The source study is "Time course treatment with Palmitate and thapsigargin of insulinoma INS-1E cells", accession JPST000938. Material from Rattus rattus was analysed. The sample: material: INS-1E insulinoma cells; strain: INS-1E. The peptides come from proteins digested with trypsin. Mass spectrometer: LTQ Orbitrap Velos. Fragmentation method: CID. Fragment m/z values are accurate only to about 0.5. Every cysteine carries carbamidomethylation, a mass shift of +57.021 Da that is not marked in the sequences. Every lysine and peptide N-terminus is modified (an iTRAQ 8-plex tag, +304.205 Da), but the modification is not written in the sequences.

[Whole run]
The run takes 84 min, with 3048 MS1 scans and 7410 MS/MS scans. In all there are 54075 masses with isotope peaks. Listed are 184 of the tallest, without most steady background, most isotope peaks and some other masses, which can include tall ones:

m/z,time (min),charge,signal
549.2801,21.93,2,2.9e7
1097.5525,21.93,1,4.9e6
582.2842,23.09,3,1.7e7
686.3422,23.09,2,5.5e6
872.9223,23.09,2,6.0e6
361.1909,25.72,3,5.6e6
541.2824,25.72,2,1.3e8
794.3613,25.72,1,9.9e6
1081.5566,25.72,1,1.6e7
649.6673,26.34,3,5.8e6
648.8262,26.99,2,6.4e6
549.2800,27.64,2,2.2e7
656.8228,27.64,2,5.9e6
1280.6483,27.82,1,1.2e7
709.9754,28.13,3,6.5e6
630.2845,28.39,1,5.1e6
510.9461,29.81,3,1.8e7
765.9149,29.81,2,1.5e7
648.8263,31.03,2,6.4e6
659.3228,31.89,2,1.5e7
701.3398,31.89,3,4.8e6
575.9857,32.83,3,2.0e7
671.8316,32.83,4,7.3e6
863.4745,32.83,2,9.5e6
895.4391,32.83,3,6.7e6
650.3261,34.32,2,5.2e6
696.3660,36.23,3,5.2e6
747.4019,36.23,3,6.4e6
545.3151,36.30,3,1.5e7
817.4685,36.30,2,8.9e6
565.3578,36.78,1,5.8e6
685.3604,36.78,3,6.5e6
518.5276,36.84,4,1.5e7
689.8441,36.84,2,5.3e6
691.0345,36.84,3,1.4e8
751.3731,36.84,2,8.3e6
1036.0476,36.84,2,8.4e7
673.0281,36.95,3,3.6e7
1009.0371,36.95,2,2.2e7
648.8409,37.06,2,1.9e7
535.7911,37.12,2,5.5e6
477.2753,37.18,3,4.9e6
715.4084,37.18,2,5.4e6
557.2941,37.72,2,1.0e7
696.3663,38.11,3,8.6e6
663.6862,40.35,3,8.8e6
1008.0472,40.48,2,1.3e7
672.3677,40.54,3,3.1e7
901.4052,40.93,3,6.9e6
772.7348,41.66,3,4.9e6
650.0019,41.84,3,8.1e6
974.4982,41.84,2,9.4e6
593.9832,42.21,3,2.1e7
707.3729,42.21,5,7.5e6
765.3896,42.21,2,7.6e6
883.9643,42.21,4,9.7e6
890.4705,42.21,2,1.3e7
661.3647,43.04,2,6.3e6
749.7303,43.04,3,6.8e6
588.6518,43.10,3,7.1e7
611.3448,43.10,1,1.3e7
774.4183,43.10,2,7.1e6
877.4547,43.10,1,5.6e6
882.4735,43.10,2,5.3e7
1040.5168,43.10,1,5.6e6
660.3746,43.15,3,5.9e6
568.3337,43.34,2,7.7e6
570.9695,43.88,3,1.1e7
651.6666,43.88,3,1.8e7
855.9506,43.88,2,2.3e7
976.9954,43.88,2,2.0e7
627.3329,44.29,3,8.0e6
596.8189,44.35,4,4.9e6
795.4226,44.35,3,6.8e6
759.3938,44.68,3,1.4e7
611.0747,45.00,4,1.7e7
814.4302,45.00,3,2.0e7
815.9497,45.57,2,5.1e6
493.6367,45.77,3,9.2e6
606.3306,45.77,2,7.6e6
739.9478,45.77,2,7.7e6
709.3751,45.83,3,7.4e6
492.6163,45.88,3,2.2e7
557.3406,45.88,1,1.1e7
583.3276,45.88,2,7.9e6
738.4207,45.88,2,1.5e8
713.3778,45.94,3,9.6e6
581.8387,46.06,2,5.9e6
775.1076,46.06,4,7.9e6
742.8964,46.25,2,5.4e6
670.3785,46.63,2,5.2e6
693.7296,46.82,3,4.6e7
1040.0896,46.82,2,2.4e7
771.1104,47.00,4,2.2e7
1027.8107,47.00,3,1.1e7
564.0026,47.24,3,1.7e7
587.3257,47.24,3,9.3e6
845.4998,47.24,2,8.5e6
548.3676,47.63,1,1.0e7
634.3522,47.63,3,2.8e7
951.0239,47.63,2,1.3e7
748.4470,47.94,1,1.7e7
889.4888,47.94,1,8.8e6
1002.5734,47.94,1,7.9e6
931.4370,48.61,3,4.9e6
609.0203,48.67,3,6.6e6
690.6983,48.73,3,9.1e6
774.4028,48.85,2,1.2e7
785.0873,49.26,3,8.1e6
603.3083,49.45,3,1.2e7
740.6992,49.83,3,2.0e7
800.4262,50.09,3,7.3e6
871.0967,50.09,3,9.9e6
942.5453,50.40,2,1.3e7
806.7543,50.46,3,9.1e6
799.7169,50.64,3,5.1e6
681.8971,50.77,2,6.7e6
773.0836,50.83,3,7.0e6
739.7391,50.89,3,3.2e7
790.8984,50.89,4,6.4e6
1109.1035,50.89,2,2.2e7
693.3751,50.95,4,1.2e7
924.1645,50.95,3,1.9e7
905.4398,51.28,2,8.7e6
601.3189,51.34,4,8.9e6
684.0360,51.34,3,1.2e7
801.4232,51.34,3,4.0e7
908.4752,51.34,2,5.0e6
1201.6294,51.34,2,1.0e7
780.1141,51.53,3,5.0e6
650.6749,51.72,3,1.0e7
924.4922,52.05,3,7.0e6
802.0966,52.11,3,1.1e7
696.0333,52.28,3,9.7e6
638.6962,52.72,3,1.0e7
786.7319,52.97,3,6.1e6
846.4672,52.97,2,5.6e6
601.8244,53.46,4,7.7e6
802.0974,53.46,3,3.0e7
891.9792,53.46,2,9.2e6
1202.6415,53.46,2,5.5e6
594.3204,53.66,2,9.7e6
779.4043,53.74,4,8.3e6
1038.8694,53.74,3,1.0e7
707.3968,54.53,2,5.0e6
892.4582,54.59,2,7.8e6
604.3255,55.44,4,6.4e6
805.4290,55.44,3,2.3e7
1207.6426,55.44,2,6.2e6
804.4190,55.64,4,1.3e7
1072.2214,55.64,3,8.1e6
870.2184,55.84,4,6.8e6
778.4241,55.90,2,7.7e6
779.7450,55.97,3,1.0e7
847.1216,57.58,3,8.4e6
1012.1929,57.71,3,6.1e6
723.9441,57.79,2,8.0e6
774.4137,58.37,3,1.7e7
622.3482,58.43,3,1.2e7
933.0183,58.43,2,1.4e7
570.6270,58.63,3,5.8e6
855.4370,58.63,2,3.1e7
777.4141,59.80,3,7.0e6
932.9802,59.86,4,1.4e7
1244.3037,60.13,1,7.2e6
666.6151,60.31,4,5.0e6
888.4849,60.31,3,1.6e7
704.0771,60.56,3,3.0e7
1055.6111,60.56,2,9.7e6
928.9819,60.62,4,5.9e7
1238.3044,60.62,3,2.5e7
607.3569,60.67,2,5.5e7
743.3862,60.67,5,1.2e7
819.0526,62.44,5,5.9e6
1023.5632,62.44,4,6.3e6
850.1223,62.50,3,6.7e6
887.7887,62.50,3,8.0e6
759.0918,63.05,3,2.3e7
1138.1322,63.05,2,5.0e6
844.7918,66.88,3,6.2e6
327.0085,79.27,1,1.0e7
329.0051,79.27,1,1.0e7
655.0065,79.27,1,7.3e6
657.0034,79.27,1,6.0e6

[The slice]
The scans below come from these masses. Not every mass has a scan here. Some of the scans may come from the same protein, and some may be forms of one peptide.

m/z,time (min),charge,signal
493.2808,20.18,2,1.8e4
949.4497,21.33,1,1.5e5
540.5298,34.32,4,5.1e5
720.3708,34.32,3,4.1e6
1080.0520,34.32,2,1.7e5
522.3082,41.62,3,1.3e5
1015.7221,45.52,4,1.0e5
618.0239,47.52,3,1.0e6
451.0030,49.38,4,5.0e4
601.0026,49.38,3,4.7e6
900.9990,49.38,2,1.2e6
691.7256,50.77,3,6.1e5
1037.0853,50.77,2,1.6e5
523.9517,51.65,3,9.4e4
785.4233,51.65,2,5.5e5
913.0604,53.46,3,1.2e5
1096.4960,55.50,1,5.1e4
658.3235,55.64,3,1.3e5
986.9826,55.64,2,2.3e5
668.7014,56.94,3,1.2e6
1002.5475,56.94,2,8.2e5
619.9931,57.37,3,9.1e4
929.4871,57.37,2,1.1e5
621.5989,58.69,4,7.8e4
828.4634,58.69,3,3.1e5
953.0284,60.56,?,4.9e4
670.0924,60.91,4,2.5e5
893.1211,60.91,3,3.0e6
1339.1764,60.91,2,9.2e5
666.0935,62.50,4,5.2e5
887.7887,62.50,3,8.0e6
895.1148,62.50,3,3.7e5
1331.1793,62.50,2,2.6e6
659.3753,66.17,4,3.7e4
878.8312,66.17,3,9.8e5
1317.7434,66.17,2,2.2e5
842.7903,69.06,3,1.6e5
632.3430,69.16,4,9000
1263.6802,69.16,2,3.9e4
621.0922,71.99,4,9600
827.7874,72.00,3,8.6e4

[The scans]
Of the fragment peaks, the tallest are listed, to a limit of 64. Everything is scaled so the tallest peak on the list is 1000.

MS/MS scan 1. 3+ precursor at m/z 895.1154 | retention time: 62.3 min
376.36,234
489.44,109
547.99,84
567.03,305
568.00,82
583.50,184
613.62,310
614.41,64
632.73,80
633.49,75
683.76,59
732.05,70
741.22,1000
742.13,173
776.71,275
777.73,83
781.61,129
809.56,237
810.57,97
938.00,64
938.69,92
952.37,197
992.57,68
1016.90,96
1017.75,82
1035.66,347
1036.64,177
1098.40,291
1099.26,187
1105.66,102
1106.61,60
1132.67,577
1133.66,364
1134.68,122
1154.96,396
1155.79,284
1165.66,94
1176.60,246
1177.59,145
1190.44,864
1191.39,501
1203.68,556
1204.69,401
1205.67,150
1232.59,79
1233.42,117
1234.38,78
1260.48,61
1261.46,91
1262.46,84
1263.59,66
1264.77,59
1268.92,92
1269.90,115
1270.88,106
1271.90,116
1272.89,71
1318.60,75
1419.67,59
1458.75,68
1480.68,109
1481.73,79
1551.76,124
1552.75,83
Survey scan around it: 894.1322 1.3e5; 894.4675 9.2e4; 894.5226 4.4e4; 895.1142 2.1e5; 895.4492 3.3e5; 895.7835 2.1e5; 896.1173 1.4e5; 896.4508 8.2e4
Peptide call: no confident match

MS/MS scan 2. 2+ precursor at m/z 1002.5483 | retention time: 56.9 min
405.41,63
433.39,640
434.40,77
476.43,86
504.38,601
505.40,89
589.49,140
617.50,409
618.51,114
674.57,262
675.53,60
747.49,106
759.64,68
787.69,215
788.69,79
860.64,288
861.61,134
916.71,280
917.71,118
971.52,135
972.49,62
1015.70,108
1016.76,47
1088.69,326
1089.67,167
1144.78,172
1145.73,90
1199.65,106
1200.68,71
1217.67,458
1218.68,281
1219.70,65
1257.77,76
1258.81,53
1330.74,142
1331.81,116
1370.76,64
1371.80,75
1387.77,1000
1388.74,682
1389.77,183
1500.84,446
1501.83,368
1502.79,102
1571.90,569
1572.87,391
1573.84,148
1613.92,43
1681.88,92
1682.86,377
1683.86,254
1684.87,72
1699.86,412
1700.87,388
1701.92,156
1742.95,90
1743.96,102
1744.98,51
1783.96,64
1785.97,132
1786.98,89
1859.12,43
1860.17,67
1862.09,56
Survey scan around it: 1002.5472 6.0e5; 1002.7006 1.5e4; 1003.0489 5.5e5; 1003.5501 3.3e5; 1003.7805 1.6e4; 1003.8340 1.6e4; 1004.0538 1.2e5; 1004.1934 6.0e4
Peptide call: QAIGIEVELNEIESR (confidence 99%)
Protein: Nucleoporin 205 (Nup205, A0A8I5ZJ67, Rattus norvegicus)
What each peak is:
  405.41 a1
  433.39 b1
  434.40 b1 isotope
  476.43 a2
  504.38 y4 or b2
  589.49 a3
  617.50 b3
  618.51 b3 isotope
  674.57 b4
  675.53 b4 isotope
  747.49 y6
  759.64 a5
  787.69 b5
  788.69 b5 isotope
  860.64 y7
  861.61 y7 isotope
  916.71 b6
  917.71 b6 isotope
  971.52 y8-18
  1015.70 b7
  1016.76 b7 isotope
  1088.69 y9
  1089.67 y9 isotope
  1144.78 b8
  1145.73 b8 isotope
  1199.65 y10-18
  1217.67 y10
  1218.68 y10 isotope
  1257.77 b9
  1258.81 b9 isotope
  1330.74 y11
  1331.81 y11 isotope
  1370.76 y12-17
  1371.80 b10
  1387.77 y12
  1388.74 y12 isotope
  1500.84 y13
  1501.83 y13 isotope
  1571.90 y14
  1572.87 y14 isotope
  1613.92 b12
  1742.95 b13
  1743.96 b13 isotope

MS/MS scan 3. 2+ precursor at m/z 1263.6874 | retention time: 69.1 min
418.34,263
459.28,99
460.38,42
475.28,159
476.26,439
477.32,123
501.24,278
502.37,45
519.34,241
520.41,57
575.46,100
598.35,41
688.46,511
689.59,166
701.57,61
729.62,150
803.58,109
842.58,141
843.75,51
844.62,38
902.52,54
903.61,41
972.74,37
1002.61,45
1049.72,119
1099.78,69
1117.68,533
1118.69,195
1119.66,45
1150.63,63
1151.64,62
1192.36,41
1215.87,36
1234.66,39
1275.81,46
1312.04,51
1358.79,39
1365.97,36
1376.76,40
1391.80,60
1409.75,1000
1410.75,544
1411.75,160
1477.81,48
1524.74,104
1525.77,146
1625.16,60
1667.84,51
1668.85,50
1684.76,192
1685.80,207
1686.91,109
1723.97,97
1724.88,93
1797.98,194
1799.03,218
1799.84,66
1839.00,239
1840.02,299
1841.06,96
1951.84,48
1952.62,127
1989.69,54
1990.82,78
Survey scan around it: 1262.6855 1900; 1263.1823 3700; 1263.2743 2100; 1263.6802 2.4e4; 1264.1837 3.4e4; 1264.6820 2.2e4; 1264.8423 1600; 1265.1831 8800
Peptide call: LTPILCDGTTTFVDLVPGFR (confidence 90%)
Protein: Centromere/kinetochore protein zw10 homolog (Zw10, Q4V8C2, Rattus norvegicus)
What each peak is:
  418.34 b1
  459.28 y4-17
  460.38 y4-17 isotope
  476.26 y4
  477.32 y4 isotope
  501.24 b2-18
  519.34 b2
  520.41 b2 isotope
  575.46 y5
  598.35 b3-18
  688.46 y6
  689.59 y6 isotope
  701.57 a4
  729.62 b4
  803.58 y7
  842.58 b5
  843.75 b5 isotope
  902.52 y8
  1002.61 b6
  1049.72 y9
  1099.78 b7-18
  1117.68 b7
  1118.69 b7 isotope
  1150.63 y10
  1234.66 y11-17
  1275.81 b9
  1358.79 b10-18
  1376.76 b10
  1391.80 y13-18
  1409.75 y13
  1410.75 y13 isotope
  1477.81 b11
  1524.74 y14
  1667.84 y15-17
  1668.85 y15-17 isotope
  1684.76 y15
  1685.80 y15 isotope
  1723.97 b13
  1724.88 b13 isotope
  1797.98 y16
  1799.03 y16 isotope
  1839.00 b14
  1840.02 b14 isotope

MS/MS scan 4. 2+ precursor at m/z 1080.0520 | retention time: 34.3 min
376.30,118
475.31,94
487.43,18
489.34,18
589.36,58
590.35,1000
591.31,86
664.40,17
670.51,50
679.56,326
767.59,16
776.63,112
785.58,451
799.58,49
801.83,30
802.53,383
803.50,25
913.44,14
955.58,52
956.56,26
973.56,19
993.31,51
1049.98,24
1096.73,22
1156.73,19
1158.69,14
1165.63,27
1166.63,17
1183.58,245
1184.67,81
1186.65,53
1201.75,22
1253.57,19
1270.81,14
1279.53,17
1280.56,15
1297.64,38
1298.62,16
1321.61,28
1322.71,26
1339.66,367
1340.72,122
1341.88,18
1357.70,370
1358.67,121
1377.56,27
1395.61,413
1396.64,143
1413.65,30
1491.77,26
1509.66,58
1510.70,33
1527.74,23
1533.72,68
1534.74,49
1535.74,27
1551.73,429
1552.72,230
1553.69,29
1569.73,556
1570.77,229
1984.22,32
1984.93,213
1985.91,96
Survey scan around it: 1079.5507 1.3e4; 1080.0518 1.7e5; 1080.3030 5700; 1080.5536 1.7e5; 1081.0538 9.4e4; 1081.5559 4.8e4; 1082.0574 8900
Peptide call: AVDPDSPAEASGLRAQDR (confidence 90%)
Protein: Na(+)/H(+) exchange regulatory cofactor NHE-RF1 (Nherf1, Q9JJ19, Rattus norvegicus)
What each peak is:
  376.30 b1
  475.31 b2
  489.34 y4
  590.35 b3
  591.31 b3 isotope
  679.56 y13(2+)
  776.63 y15-18(2+)
  785.58 y15(2+)
  802.53 b5
  803.50 b5 isotope
  955.58 y9-18
  973.56 y9
  1186.65 b9
  1339.66 y13-18
  1340.72 y13-18 isotope
  1357.70 y13
  1358.67 y13 isotope
  1551.73 y15-18
  1569.73 y15
  1570.77 y15 isotope
  1984.93 b17
  1985.91 b17 isotope

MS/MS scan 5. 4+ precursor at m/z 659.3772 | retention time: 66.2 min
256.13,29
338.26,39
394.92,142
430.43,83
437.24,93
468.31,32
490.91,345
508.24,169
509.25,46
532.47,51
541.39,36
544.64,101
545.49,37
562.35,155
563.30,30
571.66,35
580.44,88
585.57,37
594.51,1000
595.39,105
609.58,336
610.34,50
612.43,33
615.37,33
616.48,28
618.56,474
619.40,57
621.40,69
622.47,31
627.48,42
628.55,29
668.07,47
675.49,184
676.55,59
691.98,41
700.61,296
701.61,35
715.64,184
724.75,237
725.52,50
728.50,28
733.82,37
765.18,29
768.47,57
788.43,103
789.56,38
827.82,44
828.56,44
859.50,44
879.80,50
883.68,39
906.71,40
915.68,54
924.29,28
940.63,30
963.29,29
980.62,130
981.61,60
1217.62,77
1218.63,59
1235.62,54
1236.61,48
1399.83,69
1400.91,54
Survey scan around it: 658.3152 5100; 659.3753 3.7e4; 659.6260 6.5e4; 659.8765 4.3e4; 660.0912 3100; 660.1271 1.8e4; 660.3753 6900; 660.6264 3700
Peptide call: GTVLLADNVIVPGTPDFLAYVR (confidence 99%)
Protein: Catechol O-methyltransferase (Comt, P22734, Rattus norvegicus)
What each peak is:
  256.13 y2-18
  394.92 b5(2+)
  430.43 b6(2+)
  437.24 y3
  490.91 y8(2+)
  508.24 y4
  509.25 y4 isotope
  541.39 y9(2+)
  562.35 b3
  563.30 b3 isotope
  594.51 b9(2+)
  609.58 y11-18(2+)
  618.56 y11(2+)
  621.40 y5
  622.47 y5 isotope
  668.07 y12(2+)
  675.49 b4
  676.55 b4 isotope
  700.61 b11(2+)
  715.64 y13-18(2+)
  724.75 y13(2+)
  768.47 y6
  788.43 b5
  789.56 b5 isotope
  859.50 b6
  980.62 y8 or y18(2+)
  1217.62 y11-18
  1235.62 y11
  1236.61 y11 isotope
  1399.83 b11
  1400.91 b11 isotope

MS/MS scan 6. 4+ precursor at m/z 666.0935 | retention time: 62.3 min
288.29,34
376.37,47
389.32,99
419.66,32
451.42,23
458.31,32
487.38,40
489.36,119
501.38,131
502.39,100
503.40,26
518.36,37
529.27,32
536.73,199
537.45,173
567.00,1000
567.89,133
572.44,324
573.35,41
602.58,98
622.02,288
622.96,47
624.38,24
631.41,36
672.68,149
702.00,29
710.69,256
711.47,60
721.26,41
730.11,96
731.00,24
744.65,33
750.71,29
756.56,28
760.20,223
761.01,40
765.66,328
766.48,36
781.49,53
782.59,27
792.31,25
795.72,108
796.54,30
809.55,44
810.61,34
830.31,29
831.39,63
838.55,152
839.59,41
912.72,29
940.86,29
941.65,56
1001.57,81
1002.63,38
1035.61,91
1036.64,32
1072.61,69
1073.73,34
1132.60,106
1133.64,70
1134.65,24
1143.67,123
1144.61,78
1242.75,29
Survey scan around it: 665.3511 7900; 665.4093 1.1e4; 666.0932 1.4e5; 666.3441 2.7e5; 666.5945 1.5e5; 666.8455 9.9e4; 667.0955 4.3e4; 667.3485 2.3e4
Peptide call: ALYEGYAAVTDAPPECFLTLR (confidence 99%)
Protein: Dipeptidyl peptidase 3 (Dpp3, O55096, Rattus norvegicus)
What each peak is:
  288.29 y2
  376.37 b1
  389.32 y3
  489.36 b2
  501.38 b6(2+)
  502.39 y4
  503.40 y4 isotope
  518.36 y8(2+)
  567.00 y9(2+)
  572.44 b8(2+)
  602.58 y10(2+)
  622.02 b9(2+)
  624.38 a3
  631.41 y5-18
  672.68 b10(2+)
  710.69 y12(2+)
  730.11 b11(2+)
  760.20 y13(2+)
  765.66 b12(2+)
  781.49 b4
  782.59 b4 isotope
  795.72 y14(2+)
  809.55 y6
  838.55 b5
  839.59 b5 isotope
  912.72 y16(2+)
  1001.57 b6
  1002.63 b6 isotope
  1035.61 y8
  1036.64 y8 isotope
  1072.61 b7
  1073.73 b7 isotope
  1132.60 y9
  1133.64 y9 isotope
  1143.67 b8
  1144.61 b8 isotope
  1242.75 b9

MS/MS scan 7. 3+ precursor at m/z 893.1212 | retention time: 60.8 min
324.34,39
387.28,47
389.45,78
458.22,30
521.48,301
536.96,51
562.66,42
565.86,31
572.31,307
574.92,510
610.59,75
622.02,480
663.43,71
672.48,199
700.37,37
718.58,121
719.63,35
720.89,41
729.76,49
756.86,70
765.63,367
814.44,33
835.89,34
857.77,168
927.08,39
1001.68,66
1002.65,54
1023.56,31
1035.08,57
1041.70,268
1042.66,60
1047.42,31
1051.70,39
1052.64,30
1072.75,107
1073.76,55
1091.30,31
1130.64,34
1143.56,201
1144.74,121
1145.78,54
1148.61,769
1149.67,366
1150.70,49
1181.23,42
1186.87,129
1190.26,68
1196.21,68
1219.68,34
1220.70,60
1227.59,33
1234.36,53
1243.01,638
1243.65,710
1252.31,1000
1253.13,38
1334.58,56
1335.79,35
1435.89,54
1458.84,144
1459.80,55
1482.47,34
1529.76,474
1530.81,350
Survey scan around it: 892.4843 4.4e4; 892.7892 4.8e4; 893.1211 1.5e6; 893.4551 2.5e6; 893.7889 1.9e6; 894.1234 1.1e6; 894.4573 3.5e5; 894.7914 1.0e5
Peptide call: ALYEGYAAVTDAPP[Oxidation]ECFLTLR (confidence 20%) / ALYEGYAAVTDAP[Oxidation]PECFLTLR (confidence 15%)
Positional isomers that this scan does not fully resolve.
Protein: Dipeptidyl peptidase 3 (Dpp3, O55096, Rattus norvegicus), if the peptide is right
What each peak is (best match):
  389.45 y3
  574.92 y9(2+)
  610.59 y10(2+)
  622.02 b9(2+)
  663.43 b10-18(2+)
  672.48 b10(2+)
  718.58 y12(2+)
  765.63 b12(2+)
  1001.68 b6
  1051.70 y8
  1052.64 y8 isotope
  1072.75 b7
  1073.76 b7 isotope
  1130.64 y9-18
  1143.56 b8
  1144.74 b8 isotope
  1148.61 y9
  1149.67 y9 isotope
  1186.87 b19-18(2+)
  1219.68 y10
  1243.01 b9 or b20-18(2+)
  1252.31 b20(2+)
  1334.58 y11
  1435.89 y12
  1458.84 b11
  1459.80 b11 isotope
  1529.76 b12
  1530.81 b12 isotope

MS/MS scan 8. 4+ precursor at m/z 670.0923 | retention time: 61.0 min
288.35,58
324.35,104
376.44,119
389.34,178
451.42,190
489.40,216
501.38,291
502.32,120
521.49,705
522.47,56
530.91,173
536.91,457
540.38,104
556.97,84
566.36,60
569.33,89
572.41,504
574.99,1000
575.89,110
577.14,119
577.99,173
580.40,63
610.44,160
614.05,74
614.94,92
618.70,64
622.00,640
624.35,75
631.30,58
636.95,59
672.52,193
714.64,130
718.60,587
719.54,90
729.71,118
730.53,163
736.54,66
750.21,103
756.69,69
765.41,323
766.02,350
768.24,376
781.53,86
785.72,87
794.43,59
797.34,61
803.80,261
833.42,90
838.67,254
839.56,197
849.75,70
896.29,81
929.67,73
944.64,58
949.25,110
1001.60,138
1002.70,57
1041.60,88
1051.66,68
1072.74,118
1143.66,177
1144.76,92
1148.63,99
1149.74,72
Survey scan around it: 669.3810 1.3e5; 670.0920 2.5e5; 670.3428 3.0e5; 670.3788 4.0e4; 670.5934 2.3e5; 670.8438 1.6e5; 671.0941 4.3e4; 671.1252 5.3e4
Relative to scan 6, the neutral mass is about 16.00 Da heavier. Recurring here: scan 6's b7, b8, b8(2+), b9(2+), b10(2+), b12(2+), y2 and y3. Shifted by that mass, divided by the ion's charge: that scan's y8 to 1051.66, y9 to 1148.63, y9(2+) to 574.99, y10(2+) to 610.44, y12(2+) to 718.60.
Peptide call: ALYEGYAAVTDAPP[Oxidation]ECFLTLR (confidence 55%) / ALYEGYAAVTDAP[Oxidation]PECFLTLR (confidence 15%)
Positional isomers that this scan does not fully resolve.
Protein: Dipeptidyl peptidase 3 (Dpp3, O55096, Rattus norvegicus), if the peptide is right
What each peak is (best match):
  288.35 y2
  376.44 b1
  389.34 y3
  489.40 b2
  536.91 b7(2+)
  572.41 b8(2+)
  574.99 y9(2+)
  610.44 y10(2+)
  622.00 b9(2+)
  672.52 b10(2+)
  718.60 y12(2+)
  756.69 b12-18(2+)
  765.41 b12(2+)
  768.24 y13(2+)
  781.53 b4
  794.43 y14-18(2+)
  803.80 y14(2+)
  949.25 y17(2+)
  1001.60 b6
  1002.70 b6 isotope
  1051.66 y8
  1072.74 b7
  1143.66 b8
  1144.76 b8 isotope
  1148.63 y9
  1149.74 y9 isotope

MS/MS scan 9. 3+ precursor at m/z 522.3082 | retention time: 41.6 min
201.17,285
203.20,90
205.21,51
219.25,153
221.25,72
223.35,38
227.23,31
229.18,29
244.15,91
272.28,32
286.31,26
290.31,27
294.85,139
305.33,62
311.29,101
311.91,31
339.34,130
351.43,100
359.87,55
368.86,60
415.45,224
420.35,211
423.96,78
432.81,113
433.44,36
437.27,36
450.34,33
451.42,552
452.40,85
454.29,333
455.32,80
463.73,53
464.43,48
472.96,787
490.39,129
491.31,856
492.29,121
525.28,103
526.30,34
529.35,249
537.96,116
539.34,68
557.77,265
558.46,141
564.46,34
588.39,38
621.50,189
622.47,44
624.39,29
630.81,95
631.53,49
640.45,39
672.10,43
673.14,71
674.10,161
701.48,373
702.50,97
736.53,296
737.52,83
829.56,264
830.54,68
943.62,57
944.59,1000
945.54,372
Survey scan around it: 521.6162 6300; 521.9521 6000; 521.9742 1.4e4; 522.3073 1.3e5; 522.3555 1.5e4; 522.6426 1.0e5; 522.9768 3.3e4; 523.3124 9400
Peptide call: DAPLQDIGK (confidence 99%)
Protein: RNA-binding protein NOB1 (Nob1, Q6VEU1, Rattus norvegicus)
What each peak is:
  294.85 b3(2+)
  311.29 y3(2+)
  351.43 b4(2+)
  368.86 y4(2+)
  415.45 b5(2+)
  420.35 b1
  432.81 y5(2+)
  451.42 y1
  452.40 y1 isotope
  472.96 b6(2+)
  490.39 y2-18
  491.31 b2
  492.29 b2 isotope
  537.96 y7(2+)
  557.77 b8(2+)
  588.39 b3
  621.50 y3
  622.47 y3 isotope
  701.48 b4
  702.50 b4 isotope
  736.53 y4
  737.52 y4 isotope
  829.56 b5
  830.54 b5 isotope
  944.59 b6
  945.54 b6 isotope

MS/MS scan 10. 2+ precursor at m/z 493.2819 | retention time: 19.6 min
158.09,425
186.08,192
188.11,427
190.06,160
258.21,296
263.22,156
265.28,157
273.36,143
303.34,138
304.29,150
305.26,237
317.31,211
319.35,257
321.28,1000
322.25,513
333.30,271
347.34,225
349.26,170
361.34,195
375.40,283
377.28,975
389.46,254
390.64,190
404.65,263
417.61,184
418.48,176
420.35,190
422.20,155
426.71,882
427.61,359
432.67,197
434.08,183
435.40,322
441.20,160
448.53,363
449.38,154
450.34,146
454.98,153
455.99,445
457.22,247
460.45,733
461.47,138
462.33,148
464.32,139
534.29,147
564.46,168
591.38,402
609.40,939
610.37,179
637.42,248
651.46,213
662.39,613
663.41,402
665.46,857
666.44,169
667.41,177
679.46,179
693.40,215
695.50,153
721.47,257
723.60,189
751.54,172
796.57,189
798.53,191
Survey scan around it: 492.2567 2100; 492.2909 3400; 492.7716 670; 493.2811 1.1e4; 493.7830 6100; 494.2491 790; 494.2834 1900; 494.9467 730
Peptide call: no peptide assigned

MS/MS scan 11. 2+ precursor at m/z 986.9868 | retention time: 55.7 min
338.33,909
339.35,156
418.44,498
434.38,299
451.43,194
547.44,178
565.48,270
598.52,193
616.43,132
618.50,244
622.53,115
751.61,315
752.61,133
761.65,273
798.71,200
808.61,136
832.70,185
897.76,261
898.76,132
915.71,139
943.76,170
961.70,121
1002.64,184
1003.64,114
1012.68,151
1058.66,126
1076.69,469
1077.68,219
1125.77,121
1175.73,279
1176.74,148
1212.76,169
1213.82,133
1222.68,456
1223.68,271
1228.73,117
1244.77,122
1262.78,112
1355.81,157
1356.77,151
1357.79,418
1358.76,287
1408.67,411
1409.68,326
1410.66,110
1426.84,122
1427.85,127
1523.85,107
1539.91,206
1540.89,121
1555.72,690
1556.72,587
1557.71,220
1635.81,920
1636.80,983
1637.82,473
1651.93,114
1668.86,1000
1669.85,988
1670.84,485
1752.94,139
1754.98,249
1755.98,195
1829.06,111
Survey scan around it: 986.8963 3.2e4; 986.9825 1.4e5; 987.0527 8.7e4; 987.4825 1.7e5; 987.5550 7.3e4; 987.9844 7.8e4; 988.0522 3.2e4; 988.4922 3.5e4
Peptide call: LFGEGYSGLEYDYR (confidence 90%)
Protein: Amyloid protein-binding protein 2 (Appbp2, A5HK05, Rattus norvegicus)
What each peak is:
  338.33 y2
  418.44 b1
  547.44 b2-18
  565.48 b2
  616.43 y4
  622.53 b3
  751.61 b4
  752.61 b4 isotope
  808.61 b5
  1002.64 y8
  1003.64 y8 isotope
  1058.66 b7
  1222.68 y10
  1223.68 y10 isotope
  1228.73 b9
  1357.79 b10
  1358.76 b10 isotope
  1408.67 y12
  1409.68 y12 isotope
  1555.72 y13
  1556.72 y13 isotope
  1635.81 b12
  1636.80 b12 isotope

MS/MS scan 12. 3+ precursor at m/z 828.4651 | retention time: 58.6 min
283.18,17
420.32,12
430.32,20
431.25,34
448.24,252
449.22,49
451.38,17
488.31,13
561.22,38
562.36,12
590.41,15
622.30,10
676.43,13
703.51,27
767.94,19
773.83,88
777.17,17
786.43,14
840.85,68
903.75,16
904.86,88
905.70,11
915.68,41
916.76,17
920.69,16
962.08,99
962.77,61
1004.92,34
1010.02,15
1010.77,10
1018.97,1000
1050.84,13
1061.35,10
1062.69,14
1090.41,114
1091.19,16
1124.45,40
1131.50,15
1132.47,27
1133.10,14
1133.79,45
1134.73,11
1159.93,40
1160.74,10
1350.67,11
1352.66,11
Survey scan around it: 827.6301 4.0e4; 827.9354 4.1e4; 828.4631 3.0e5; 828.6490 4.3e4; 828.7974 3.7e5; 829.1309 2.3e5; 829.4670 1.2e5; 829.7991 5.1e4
Peptide call: DAVLLVFANKQDLPNAM[Oxidation] (confidence 95%)
Protein: ADP-ribosylation factor 1 (Arf1, P84079, Rattus norvegicus) (or a close relative)
What each peak is:
  431.25 y4-17
  448.24 y4
  449.22 y4 isotope
  561.22 y5
  562.36 y5 isotope
  703.51 b4
  840.85 b10(2+)
  904.86 b11(2+)
  915.68 b6
  916.76 b6 isotope
  962.08 b12(2+)
  1018.97 b13(2+)
  1124.45 b15(2+)
  1133.79 b8
  1134.73 b8 isotope
  1159.93 b16(2+)

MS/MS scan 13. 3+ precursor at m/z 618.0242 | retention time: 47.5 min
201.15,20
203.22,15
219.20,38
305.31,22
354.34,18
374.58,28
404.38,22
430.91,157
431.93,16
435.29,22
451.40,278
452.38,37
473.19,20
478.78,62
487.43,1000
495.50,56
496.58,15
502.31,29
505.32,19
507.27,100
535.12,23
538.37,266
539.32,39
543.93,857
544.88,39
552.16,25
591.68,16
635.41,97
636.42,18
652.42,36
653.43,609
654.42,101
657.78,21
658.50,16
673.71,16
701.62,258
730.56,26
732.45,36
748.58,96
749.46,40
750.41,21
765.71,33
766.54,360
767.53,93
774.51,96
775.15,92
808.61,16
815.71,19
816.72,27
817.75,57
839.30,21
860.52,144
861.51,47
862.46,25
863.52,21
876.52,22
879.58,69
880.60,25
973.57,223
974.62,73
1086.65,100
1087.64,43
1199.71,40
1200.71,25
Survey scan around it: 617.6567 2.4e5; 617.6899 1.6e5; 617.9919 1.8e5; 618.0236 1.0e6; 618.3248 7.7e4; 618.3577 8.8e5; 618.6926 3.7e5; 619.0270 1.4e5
Peptide call: SDPQQLLLDSK (confidence 99%)
Protein: Unconventional myosin-Vb (Myo5b, P70569, Rattus norvegicus)
What each peak is:
  430.91 b5(2+)
  451.40 y1
  452.38 y1 isotope
  487.43 b6(2+)
  507.27 b2
  538.37 y2
  539.32 y2 isotope
  543.93 b7(2+)
  635.41 y3-18
  636.42 y3-18 isotope
  653.43 y3
  654.42 y3 isotope
  701.62 b10(2+)
  732.45 b4
  748.58 y4-18
  766.54 y4
  767.53 y4 isotope
  860.52 b5
  861.51 b5 isotope
  879.58 y5
  880.60 y5 isotope
  973.57 b6
  1086.65 b7
  1087.64 b7 isotope
  1199.71 b8
  1200.71 b8 isotope

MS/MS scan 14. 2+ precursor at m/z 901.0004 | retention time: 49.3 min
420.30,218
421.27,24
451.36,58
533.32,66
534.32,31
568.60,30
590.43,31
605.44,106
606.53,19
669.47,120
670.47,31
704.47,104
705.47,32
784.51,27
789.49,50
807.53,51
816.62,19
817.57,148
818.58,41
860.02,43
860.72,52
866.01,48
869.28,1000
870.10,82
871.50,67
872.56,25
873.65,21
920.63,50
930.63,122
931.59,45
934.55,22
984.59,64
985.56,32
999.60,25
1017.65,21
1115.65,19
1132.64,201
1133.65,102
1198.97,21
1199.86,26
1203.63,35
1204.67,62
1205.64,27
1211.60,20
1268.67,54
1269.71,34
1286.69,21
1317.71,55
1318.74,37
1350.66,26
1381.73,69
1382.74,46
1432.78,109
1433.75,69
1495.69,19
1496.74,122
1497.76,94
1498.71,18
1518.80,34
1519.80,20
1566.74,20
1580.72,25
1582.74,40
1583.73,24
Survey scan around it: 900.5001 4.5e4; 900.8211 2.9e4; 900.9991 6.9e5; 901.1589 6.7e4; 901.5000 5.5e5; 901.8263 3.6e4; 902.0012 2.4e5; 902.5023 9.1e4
Peptide call: DIGNIISDAM[Oxidation]K (confidence 99%)
Protein: 60 kDa heat shock protein, mitochondrial (Hspd1, P63039, Rattus norvegicus)
What each peak is:
  420.30 b1
  421.27 b1 isotope
  451.36 y1
  533.32 b2
  534.32 b2 isotope
  590.43 b3
  669.47 y3
  670.47 y3 isotope
  704.47 b4
  705.47 b4 isotope
  784.51 y4
  789.49 a5
  817.57 b5
  818.58 b5 isotope
  871.50 y5
  872.56 y5 isotope
  930.63 b6
  931.59 b6 isotope
  984.59 y6
  985.56 y6 isotope
  999.60 b7-18
  1017.65 b7
  1115.65 b8-17
  1132.64 b8
  1133.65 b8 isotope
  1203.63 b9
  1268.67 y9
  1269.71 y9 isotope
  1350.66 b10
  1381.73 y10
  1382.74 y10 isotope

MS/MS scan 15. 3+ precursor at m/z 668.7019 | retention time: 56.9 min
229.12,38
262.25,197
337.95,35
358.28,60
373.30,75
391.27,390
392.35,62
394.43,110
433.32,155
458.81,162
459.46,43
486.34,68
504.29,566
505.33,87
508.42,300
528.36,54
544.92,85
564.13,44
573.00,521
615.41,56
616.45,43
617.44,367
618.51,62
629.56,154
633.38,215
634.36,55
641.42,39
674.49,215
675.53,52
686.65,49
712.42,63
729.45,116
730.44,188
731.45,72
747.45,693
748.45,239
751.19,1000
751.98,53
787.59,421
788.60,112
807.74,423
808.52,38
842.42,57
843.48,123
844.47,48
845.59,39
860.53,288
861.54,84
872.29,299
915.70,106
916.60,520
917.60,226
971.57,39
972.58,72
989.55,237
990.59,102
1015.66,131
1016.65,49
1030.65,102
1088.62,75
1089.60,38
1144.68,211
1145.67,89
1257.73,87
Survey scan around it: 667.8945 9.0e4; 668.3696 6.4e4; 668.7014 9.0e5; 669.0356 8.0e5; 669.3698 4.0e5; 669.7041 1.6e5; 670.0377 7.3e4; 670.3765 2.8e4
The same neutral mass as scan 2, at another charge and at about the same time. Shared peaks include that scan's b5, b6, b7, b8, b9, y6, y7 and y9.
Peptide call: QAIGIEVELNEIESR (confidence 99%)
Protein: Nucleoporin 205 (Nup205, A0A8I5ZJ67, Rattus norvegicus)
What each peak is:
  262.25 y2
  373.30 y3-18
  391.27 y3
  392.35 y3 isotope
  394.43 b5(2+)
  433.32 b1
  458.81 b6(2+)
  504.29 y4
  505.33 y4 isotope
  508.42 b7(2+)
  544.92 y9(2+)
  573.00 b8(2+)
  615.41 y5-18
  617.44 b3
  618.51 b3 isotope
  629.56 b9(2+)
  633.38 y5
  634.36 y5 isotope
  674.49 b4
  675.53 b4 isotope
  686.65 b10(2+)
  729.45 y6-18
  730.44 y6-17
  731.45 y6-17 isotope
  747.45 y6
  748.45 y6 isotope
  751.19 y13(2+) or b11(2+)
  787.59 b5
  788.60 b5 isotope
  807.74 b12(2+)
  843.48 y7-17
  844.47 y7-17 isotope
  860.53 y7
  861.54 y7 isotope
  872.29 b13(2+)
  915.70 b14(2+)
  916.60 b6
  917.60 b6 isotope
  971.57 y8-18
  972.58 y8-17
  989.55 y8
  990.59 y8 isotope
  1015.66 b7
  1016.65 b7 isotope
  1088.62 y9
  1089.60 y9 isotope
  1144.68 b8
  1145.67 b8 isotope
  1257.73 b9

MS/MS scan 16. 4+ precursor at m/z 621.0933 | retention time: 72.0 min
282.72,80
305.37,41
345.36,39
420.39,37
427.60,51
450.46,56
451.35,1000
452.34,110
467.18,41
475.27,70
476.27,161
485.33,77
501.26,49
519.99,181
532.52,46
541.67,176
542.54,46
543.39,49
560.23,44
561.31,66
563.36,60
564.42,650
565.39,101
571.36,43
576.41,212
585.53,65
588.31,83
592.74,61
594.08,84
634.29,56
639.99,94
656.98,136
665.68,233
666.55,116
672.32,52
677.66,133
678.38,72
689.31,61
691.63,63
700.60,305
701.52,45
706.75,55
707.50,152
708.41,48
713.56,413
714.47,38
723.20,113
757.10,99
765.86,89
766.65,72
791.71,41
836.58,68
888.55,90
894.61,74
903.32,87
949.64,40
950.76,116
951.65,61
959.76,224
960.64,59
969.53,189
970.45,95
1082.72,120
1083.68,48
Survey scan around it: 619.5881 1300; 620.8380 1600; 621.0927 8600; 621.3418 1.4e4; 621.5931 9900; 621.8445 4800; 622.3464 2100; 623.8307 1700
Peptide call: DSSLFDIFTLSCNLLK (confidence 99%)
Protein: Exportin 7 (Xpo7, F1LQM9, Rattus norvegicus)
What each peak is:
  282.72 y2(2+)
  420.39 b1
  451.35 y1
  452.34 y1 isotope
  519.99 y6(2+)
  564.42 y2
  565.39 y2 isotope
  576.41 b3-18 or y7(2+)
  656.98 b9-18(2+)
  677.66 y3
  700.60 y9(2+)
  707.50 b4
  708.41 b4 isotope
  713.56 b10-18(2+)
  757.10 y10(2+) or b11-18(2+)
  765.86 b11(2+)
  791.71 y4
  836.58 b5-18
  903.32 b13(2+)
  950.76 b14-18(2+)
  959.76 b14(2+)
  969.53 b6
  970.45 b6 isotope
  1082.72 b7
  1083.68 b7 isotope

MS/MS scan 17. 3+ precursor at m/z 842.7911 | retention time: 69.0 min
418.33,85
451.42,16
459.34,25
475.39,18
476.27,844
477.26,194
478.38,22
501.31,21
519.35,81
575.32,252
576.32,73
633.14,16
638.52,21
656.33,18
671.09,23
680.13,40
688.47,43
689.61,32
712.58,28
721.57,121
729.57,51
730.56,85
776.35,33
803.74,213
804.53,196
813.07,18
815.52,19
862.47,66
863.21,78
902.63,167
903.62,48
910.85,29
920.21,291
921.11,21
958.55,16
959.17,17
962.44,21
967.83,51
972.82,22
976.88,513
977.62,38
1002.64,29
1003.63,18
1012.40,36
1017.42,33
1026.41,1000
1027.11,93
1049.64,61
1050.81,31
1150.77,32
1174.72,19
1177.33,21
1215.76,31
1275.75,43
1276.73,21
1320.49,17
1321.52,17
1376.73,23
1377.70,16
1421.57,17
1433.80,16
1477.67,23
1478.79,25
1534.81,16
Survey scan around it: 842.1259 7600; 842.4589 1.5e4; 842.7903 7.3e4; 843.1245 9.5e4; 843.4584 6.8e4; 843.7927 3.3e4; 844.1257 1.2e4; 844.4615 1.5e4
The same neutral mass as scan 3, at another charge and at about the same time. Recurring here: scan 3's b9, b10, y4, y5, y6, y8, y9 and y10.
Peptide call: LTPILCDGTTTFVDLVPGFR (confidence 99%)
Protein: Centromere/kinetochore protein zw10 homolog (Zw10, Q4V8C2, Rattus norvegicus)
What each peak is:
  418.33 b1
  459.34 y4-17
  476.27 y4
  477.26 y4 isotope
  501.31 b2-18
  519.35 b2
  575.32 y5
  576.32 y5 isotope
  688.47 y6
  729.57 b4
  730.56 b11-18(2+)
  862.47 b13(2+)
  902.63 y8
  903.62 y8 isotope
  920.21 b14(2+)
  976.88 b15(2+)
  1002.64 b6
  1003.63 b6 isotope
  1026.41 b16(2+)
  1049.64 y9
  1050.81 y9 isotope
  1150.77 y10
  1174.72 b8
  1275.75 b9
  1276.73 b9 isotope
  1376.73 b10
  1377.70 b10 isotope

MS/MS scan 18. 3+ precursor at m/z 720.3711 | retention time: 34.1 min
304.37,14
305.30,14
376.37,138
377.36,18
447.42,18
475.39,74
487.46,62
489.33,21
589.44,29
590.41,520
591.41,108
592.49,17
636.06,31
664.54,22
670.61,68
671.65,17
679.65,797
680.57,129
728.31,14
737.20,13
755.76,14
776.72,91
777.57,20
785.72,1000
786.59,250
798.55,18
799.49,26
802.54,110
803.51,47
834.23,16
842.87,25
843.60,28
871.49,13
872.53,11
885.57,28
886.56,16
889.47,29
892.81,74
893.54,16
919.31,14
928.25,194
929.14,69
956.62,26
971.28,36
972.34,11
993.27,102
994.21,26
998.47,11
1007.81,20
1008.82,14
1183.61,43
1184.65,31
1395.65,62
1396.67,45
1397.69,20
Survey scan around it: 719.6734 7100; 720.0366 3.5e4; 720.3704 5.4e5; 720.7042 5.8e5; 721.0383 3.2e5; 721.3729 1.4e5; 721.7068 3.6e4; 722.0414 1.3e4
Same neutral mass as scan 4, at another charge and at about the same time. The peaks in common include that scan's b1, b2, b3, b5, y4, y13(2+) and y15(2+).
Peptide call: AVDPDSPAEASGLRAQDR (confidence 99%)
Protein: Na(+)/H(+) exchange regulatory cofactor NHE-RF1 (Nherf1, Q9JJ19, Rattus norvegicus)
What each peak is:
  376.37 b1
  377.36 b1 isotope
  475.39 b2
  487.46 y9(2+)
  489.33 y4
  590.41 b3
  591.41 b3 isotope
  636.06 y12(2+)
  679.65 y13(2+)
  776.72 y15-18(2+)
  785.72 y15(2+)
  802.54 b5
  803.51 b5 isotope
  842.87 y16(2+)
  885.57 y8-17
  886.56 y8-17 isotope
  889.47 b6
  892.81 y17(2+)
  956.62 y9-17
  993.27 b17(2+)

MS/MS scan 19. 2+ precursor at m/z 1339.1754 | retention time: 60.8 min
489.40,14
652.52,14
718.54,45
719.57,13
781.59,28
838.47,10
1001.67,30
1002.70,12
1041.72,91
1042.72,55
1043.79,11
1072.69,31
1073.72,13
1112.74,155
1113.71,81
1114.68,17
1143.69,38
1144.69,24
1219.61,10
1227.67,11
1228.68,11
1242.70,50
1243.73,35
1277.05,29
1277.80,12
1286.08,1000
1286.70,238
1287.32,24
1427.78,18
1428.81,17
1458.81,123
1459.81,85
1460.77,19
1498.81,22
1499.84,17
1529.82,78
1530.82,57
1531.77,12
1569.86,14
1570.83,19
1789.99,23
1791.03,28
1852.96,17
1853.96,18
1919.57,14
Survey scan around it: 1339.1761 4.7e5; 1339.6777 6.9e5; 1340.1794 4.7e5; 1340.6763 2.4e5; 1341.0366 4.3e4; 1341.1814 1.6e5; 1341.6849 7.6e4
Peptide call: ALYEGYAAVTDAPP[Oxidation]ECFLTLR (confidence 15%) / ALYEGYAAVTDAP[Oxidation]PECFLTLR (confidence 15%)
Positional isomers that this scan does not fully resolve.
Protein: Dipeptidyl peptidase 3 (Dpp3, O55096, Rattus norvegicus), if the peptide is right
What each peak is (best match):
  489.40 b2
  652.52 b3
  718.54 y12(2+)
  781.59 b4
  1001.67 b6
  1002.70 b6 isotope
  1072.69 b7
  1073.72 b7 isotope
  1143.69 b8
  1144.69 b8 isotope
  1242.70 b9
  1243.73 b9 isotope
  1458.81 b11
  1459.81 b11 isotope
  1529.82 b12
  1530.82 b12 isotope

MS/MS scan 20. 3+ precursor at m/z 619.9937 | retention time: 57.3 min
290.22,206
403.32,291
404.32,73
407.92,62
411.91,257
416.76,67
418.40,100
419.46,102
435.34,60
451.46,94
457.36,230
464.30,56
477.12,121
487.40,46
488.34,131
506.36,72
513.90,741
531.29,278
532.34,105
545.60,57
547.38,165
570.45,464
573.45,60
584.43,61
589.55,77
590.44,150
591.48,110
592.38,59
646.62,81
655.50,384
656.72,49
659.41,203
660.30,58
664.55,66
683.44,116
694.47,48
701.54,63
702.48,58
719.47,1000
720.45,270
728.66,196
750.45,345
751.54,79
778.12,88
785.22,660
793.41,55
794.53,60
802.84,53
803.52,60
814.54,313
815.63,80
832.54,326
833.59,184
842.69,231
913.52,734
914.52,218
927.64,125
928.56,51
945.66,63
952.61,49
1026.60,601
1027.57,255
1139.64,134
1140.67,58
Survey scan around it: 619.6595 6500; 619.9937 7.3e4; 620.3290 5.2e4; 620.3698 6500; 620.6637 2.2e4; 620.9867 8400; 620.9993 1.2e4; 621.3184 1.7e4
Peptide call: GDLCYLLTSQIDR (confidence 99%)
Protein: SMCR8-C9orf72 complex subunit (Smcr8, D3ZJR6, Rattus norvegicus)
What each peak is:
  290.22 y2
  403.32 y3
  404.32 y3 isotope
  407.92 y7-18(2+)
  416.76 y7(2+)
  457.36 b5(2+)
  464.30 y8-18(2+)
  513.90 b6(2+)
  531.29 y4
  532.34 y4 isotope
  570.45 b7(2+)
  590.44 b3
  655.50 b9-18(2+)
  664.55 b9(2+)
  719.47 y6
  720.45 y6 isotope
  728.66 b10(2+)
  750.45 b4
  751.54 b4 isotope
  785.22 b11(2+)
  832.54 y7
  833.59 y7 isotope
  842.69 b12(2+)
  913.52 b5
  914.52 b5 isotope
  927.64 y8-18
  945.66 y8
  1026.60 b6
  1027.57 b6 isotope
  1139.64 b7
  1140.67 b7 isotope

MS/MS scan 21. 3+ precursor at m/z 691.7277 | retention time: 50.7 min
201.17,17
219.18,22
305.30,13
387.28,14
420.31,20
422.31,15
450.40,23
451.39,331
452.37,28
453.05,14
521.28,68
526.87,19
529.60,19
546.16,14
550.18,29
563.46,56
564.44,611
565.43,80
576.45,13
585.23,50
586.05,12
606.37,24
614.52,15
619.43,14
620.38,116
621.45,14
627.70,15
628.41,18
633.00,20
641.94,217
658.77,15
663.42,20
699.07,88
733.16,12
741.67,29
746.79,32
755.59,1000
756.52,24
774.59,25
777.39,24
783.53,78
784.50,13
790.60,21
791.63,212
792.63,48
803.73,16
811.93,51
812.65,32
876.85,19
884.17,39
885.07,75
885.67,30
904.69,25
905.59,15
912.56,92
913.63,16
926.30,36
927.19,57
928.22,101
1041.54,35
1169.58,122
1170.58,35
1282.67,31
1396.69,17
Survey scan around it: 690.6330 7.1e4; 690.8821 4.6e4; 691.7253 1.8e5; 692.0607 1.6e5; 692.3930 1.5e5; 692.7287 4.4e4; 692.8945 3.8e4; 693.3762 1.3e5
Peptide call: DTVYEEQINILK (confidence 99%)
Protein: Unconventional myosin-Vb (Myo5b, P70569, Rattus norvegicus)
What each peak is:
  420.31 b1
  451.39 y1
  452.37 y1 isotope
  521.28 b2
  564.44 y2
  565.43 y2 isotope
  585.23 b7(2+)
  620.38 b3
  621.45 b3 isotope
  641.94 b8(2+)
  699.07 b9(2+)
  755.59 b10(2+)
  774.59 y4-17
  783.53 b4
  784.50 b4 isotope
  791.63 y4
  792.63 y4 isotope
  811.93 b11(2+)
  904.69 y5
  905.59 y5 isotope
  912.56 b5
  913.63 b5 isotope
  1041.54 b6
  1169.58 b7
  1170.58 b7 isotope
  1282.67 b8
  1396.69 b9

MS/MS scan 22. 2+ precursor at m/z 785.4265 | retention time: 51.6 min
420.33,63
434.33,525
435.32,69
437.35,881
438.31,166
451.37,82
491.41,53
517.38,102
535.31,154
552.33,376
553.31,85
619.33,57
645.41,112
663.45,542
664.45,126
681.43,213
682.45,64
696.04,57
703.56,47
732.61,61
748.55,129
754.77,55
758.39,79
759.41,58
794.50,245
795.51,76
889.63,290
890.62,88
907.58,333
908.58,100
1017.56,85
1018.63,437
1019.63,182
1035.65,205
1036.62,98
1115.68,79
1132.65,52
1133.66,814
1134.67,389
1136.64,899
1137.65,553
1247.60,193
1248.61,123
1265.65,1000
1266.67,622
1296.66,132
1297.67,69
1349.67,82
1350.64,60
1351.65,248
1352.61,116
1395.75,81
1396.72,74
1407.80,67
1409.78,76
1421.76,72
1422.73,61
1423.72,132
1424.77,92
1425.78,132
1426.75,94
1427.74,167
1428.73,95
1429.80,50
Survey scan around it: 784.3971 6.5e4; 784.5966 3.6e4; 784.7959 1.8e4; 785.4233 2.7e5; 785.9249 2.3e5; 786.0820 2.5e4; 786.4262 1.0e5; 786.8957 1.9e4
Peptide call: ETQLLEDYVR (confidence 99%)
Protein: Endoplasmic reticulum mannosyl-oligosaccharide 1,2-alpha-mannosidase (Man1b1, B2GUY0, Rattus norvegicus)
What each peak is:
  420.33 y3-17
  434.33 b1
  435.32 b1 isotope
  437.35 y3
  438.31 y3 isotope
  517.38 b2-18
  535.31 b2 or y4-17
  552.33 y4
  553.31 y4 isotope
  645.41 b3-18
  663.45 b3
  664.45 b3 isotope
  681.43 y5
  682.45 y5 isotope
  748.55 a4
  758.39 b4-18
  794.50 y6
  795.51 y6 isotope
  889.63 b5
  890.62 b5 isotope
  907.58 y7
  908.58 y7 isotope
  1017.56 y8-18
  1018.63 b6
  1019.63 b6 isotope
  1035.65 y8
  1036.62 y8 isotope
  1115.68 b7-18
  1133.66 b7
  1134.67 b7 isotope
  1136.64 y9
  1137.65 y9 isotope
  1296.66 b8
  1297.67 b8 isotope
  1395.75 b9
  1396.72 b9 isotope

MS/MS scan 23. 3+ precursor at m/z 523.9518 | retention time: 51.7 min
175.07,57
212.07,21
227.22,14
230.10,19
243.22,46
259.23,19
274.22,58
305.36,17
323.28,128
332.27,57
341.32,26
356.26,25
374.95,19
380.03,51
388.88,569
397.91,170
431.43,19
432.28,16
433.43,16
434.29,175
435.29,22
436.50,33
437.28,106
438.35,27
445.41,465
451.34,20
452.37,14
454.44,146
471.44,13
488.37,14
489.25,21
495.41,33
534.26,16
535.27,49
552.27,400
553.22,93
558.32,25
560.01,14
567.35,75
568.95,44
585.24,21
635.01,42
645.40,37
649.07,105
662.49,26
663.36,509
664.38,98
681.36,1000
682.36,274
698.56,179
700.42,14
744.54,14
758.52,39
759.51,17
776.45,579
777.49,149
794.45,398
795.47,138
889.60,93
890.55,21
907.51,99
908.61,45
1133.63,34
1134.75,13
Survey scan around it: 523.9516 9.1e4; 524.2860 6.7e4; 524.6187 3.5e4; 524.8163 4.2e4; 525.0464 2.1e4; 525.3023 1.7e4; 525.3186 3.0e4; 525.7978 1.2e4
The same neutral mass as scan 22, at another charge and at about the same time. Shared peaks include scan 22's b3, b5, b7, y3, y4, y5, y6 and y7.
Peptide call: ETQLLEDYVR (confidence 99%)
Protein: Endoplasmic reticulum mannosyl-oligosaccharide 1,2-alpha-mannosidase (Man1b1, B2GUY0, Rattus norvegicus)
What each peak is:
  175.07 y1
  274.22 y2
  341.32 y5(2+)
  388.88 b4(2+) or y6-18(2+)
  397.91 y6(2+)
  434.29 b1
  435.29 b1 isotope
  436.50 b5-18(2+)
  437.28 y3
  438.35 y3 isotope
  445.41 b5(2+)
  454.44 y7(2+)
  552.27 y4
  553.22 y4 isotope
  558.32 b7-18(2+)
  567.35 b7(2+)
  568.95 y9(2+)
  645.40 b3-18
  649.07 b8(2+)
  663.36 b3
  664.38 b3 isotope
  681.36 y5
  682.36 y5 isotope
  698.56 b9(2+)
  758.52 b4-18
  759.51 b4-18 isotope
  776.45 b4
  777.49 b4 isotope
  794.45 y6
  795.47 y6 isotope
  889.60 b5
  890.55 b5 isotope
  907.51 y7
  908.61 y7 isotope
  1133.63 b7
  1134.75 b7 isotope

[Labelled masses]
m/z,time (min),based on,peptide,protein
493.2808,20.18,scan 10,unknown,-
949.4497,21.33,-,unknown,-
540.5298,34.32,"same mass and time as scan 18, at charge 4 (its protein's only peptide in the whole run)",AVDPDSPAEASGLRAQDR,Nherf1 (rests on one peptide)
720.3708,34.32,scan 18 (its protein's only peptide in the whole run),AVDPDSPAEASGLRAQDR,Nherf1 (rests on one peptide)
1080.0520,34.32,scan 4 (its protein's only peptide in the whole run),AVDPDSPAEASGLRAQDR,Nherf1 (rests on one peptide)
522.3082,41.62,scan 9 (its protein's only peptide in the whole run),DAPLQDIGK,Nob1 (rests on one peptide)
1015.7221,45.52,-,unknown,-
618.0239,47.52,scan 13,SDPQQLLLDSK,Myo5b
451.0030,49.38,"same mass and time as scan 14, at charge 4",DIGNIISDAM[Oxidation]K,Hspd1
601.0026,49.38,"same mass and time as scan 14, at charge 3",DIGNIISDAM[Oxidation]K,Hspd1
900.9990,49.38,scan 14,DIGNIISDAM[Oxidation]K,Hspd1
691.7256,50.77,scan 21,DTVYEEQINILK,Myo5b
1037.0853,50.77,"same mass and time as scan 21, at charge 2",DTVYEEQINILK,Myo5b
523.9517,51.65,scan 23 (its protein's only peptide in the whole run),ETQLLEDYVR,Man1b1 (rests on one peptide)
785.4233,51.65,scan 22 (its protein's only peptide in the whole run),ETQLLEDYVR,Man1b1 (rests on one peptide)
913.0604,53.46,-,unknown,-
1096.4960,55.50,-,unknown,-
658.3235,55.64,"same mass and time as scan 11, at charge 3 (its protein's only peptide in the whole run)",LFGEGYSGLEYDYR,Appbp2 (rests on one peptide)
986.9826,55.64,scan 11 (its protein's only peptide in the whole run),LFGEGYSGLEYDYR,Appbp2 (rests on one peptide)
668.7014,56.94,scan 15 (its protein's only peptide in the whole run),QAIGIEVELNEIESR,Nup205 (rests on one peptide)
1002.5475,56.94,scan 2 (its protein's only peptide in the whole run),QAIGIEVELNEIESR,Nup205 (rests on one peptide)
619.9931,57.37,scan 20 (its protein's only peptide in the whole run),GDLCYLLTSQIDR,Smcr8 (rests on one peptide)
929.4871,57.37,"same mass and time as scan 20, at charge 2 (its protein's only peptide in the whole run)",GDLCYLLTSQIDR,Smcr8 (rests on one peptide)
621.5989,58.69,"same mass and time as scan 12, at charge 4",DAVLLVFANKQDLPNAM[Oxidation],Arf1 (or a close relative)
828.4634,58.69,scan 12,DAVLLVFANKQDLPNAM[Oxidation],Arf1 (or a close relative)
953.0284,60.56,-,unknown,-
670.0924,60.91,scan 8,ALYEGYAAVTDAPP[Oxidation]ECFLTLR (uncertain),"Dpp3, if the peptide is right"
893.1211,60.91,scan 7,ALYEGYAAVTDAPP[Oxidation]ECFLTLR (only a guess),"Dpp3, if the peptide is right"
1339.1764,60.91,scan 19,ALYEGYAAVTDAPP[Oxidation]ECFLTLR (only a guess),"Dpp3, if the peptide is right"
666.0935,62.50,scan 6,ALYEGYAAVTDAPPECFLTLR,Dpp3
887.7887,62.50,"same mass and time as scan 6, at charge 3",ALYEGYAAVTDAPPECFLTLR,Dpp3
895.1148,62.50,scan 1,unknown,-
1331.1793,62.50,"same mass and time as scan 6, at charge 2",ALYEGYAAVTDAPPECFLTLR,Dpp3
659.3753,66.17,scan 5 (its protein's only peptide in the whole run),GTVLLADNVIVPGTPDFLAYVR,Comt (rests on one peptide)
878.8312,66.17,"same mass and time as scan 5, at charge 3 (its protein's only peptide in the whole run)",GTVLLADNVIVPGTPDFLAYVR,Comt (rests on one peptide)
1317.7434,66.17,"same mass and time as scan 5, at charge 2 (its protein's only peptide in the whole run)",GTVLLADNVIVPGTPDFLAYVR,Comt (rests on one peptide)
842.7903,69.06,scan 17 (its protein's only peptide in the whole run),LTPILCDGTTTFVDLVPGFR,Zw10 (rests on one peptide)
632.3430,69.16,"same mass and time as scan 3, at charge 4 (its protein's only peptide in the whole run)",LTPILCDGTTTFVDLVPGFR,Zw10 (rests on one peptide)
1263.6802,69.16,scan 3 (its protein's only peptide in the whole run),LTPILCDGTTTFVDLVPGFR,Zw10 (rests on one peptide)
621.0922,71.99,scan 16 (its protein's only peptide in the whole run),DSSLFDIFTLSCNLLK,Xpo7 (rests on one peptide)
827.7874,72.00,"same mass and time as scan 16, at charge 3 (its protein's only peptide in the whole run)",DSSLFDIFTLSCNLLK,Xpo7 (rests on one peptide)

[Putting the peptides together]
- Scans 13 and 21: 2 peptides of Unconventional myosin-Vb (Myo5b, P70569, Rattus norvegicus). These scans cover residues 570-581 and 1803-1813 of its 1846 residues.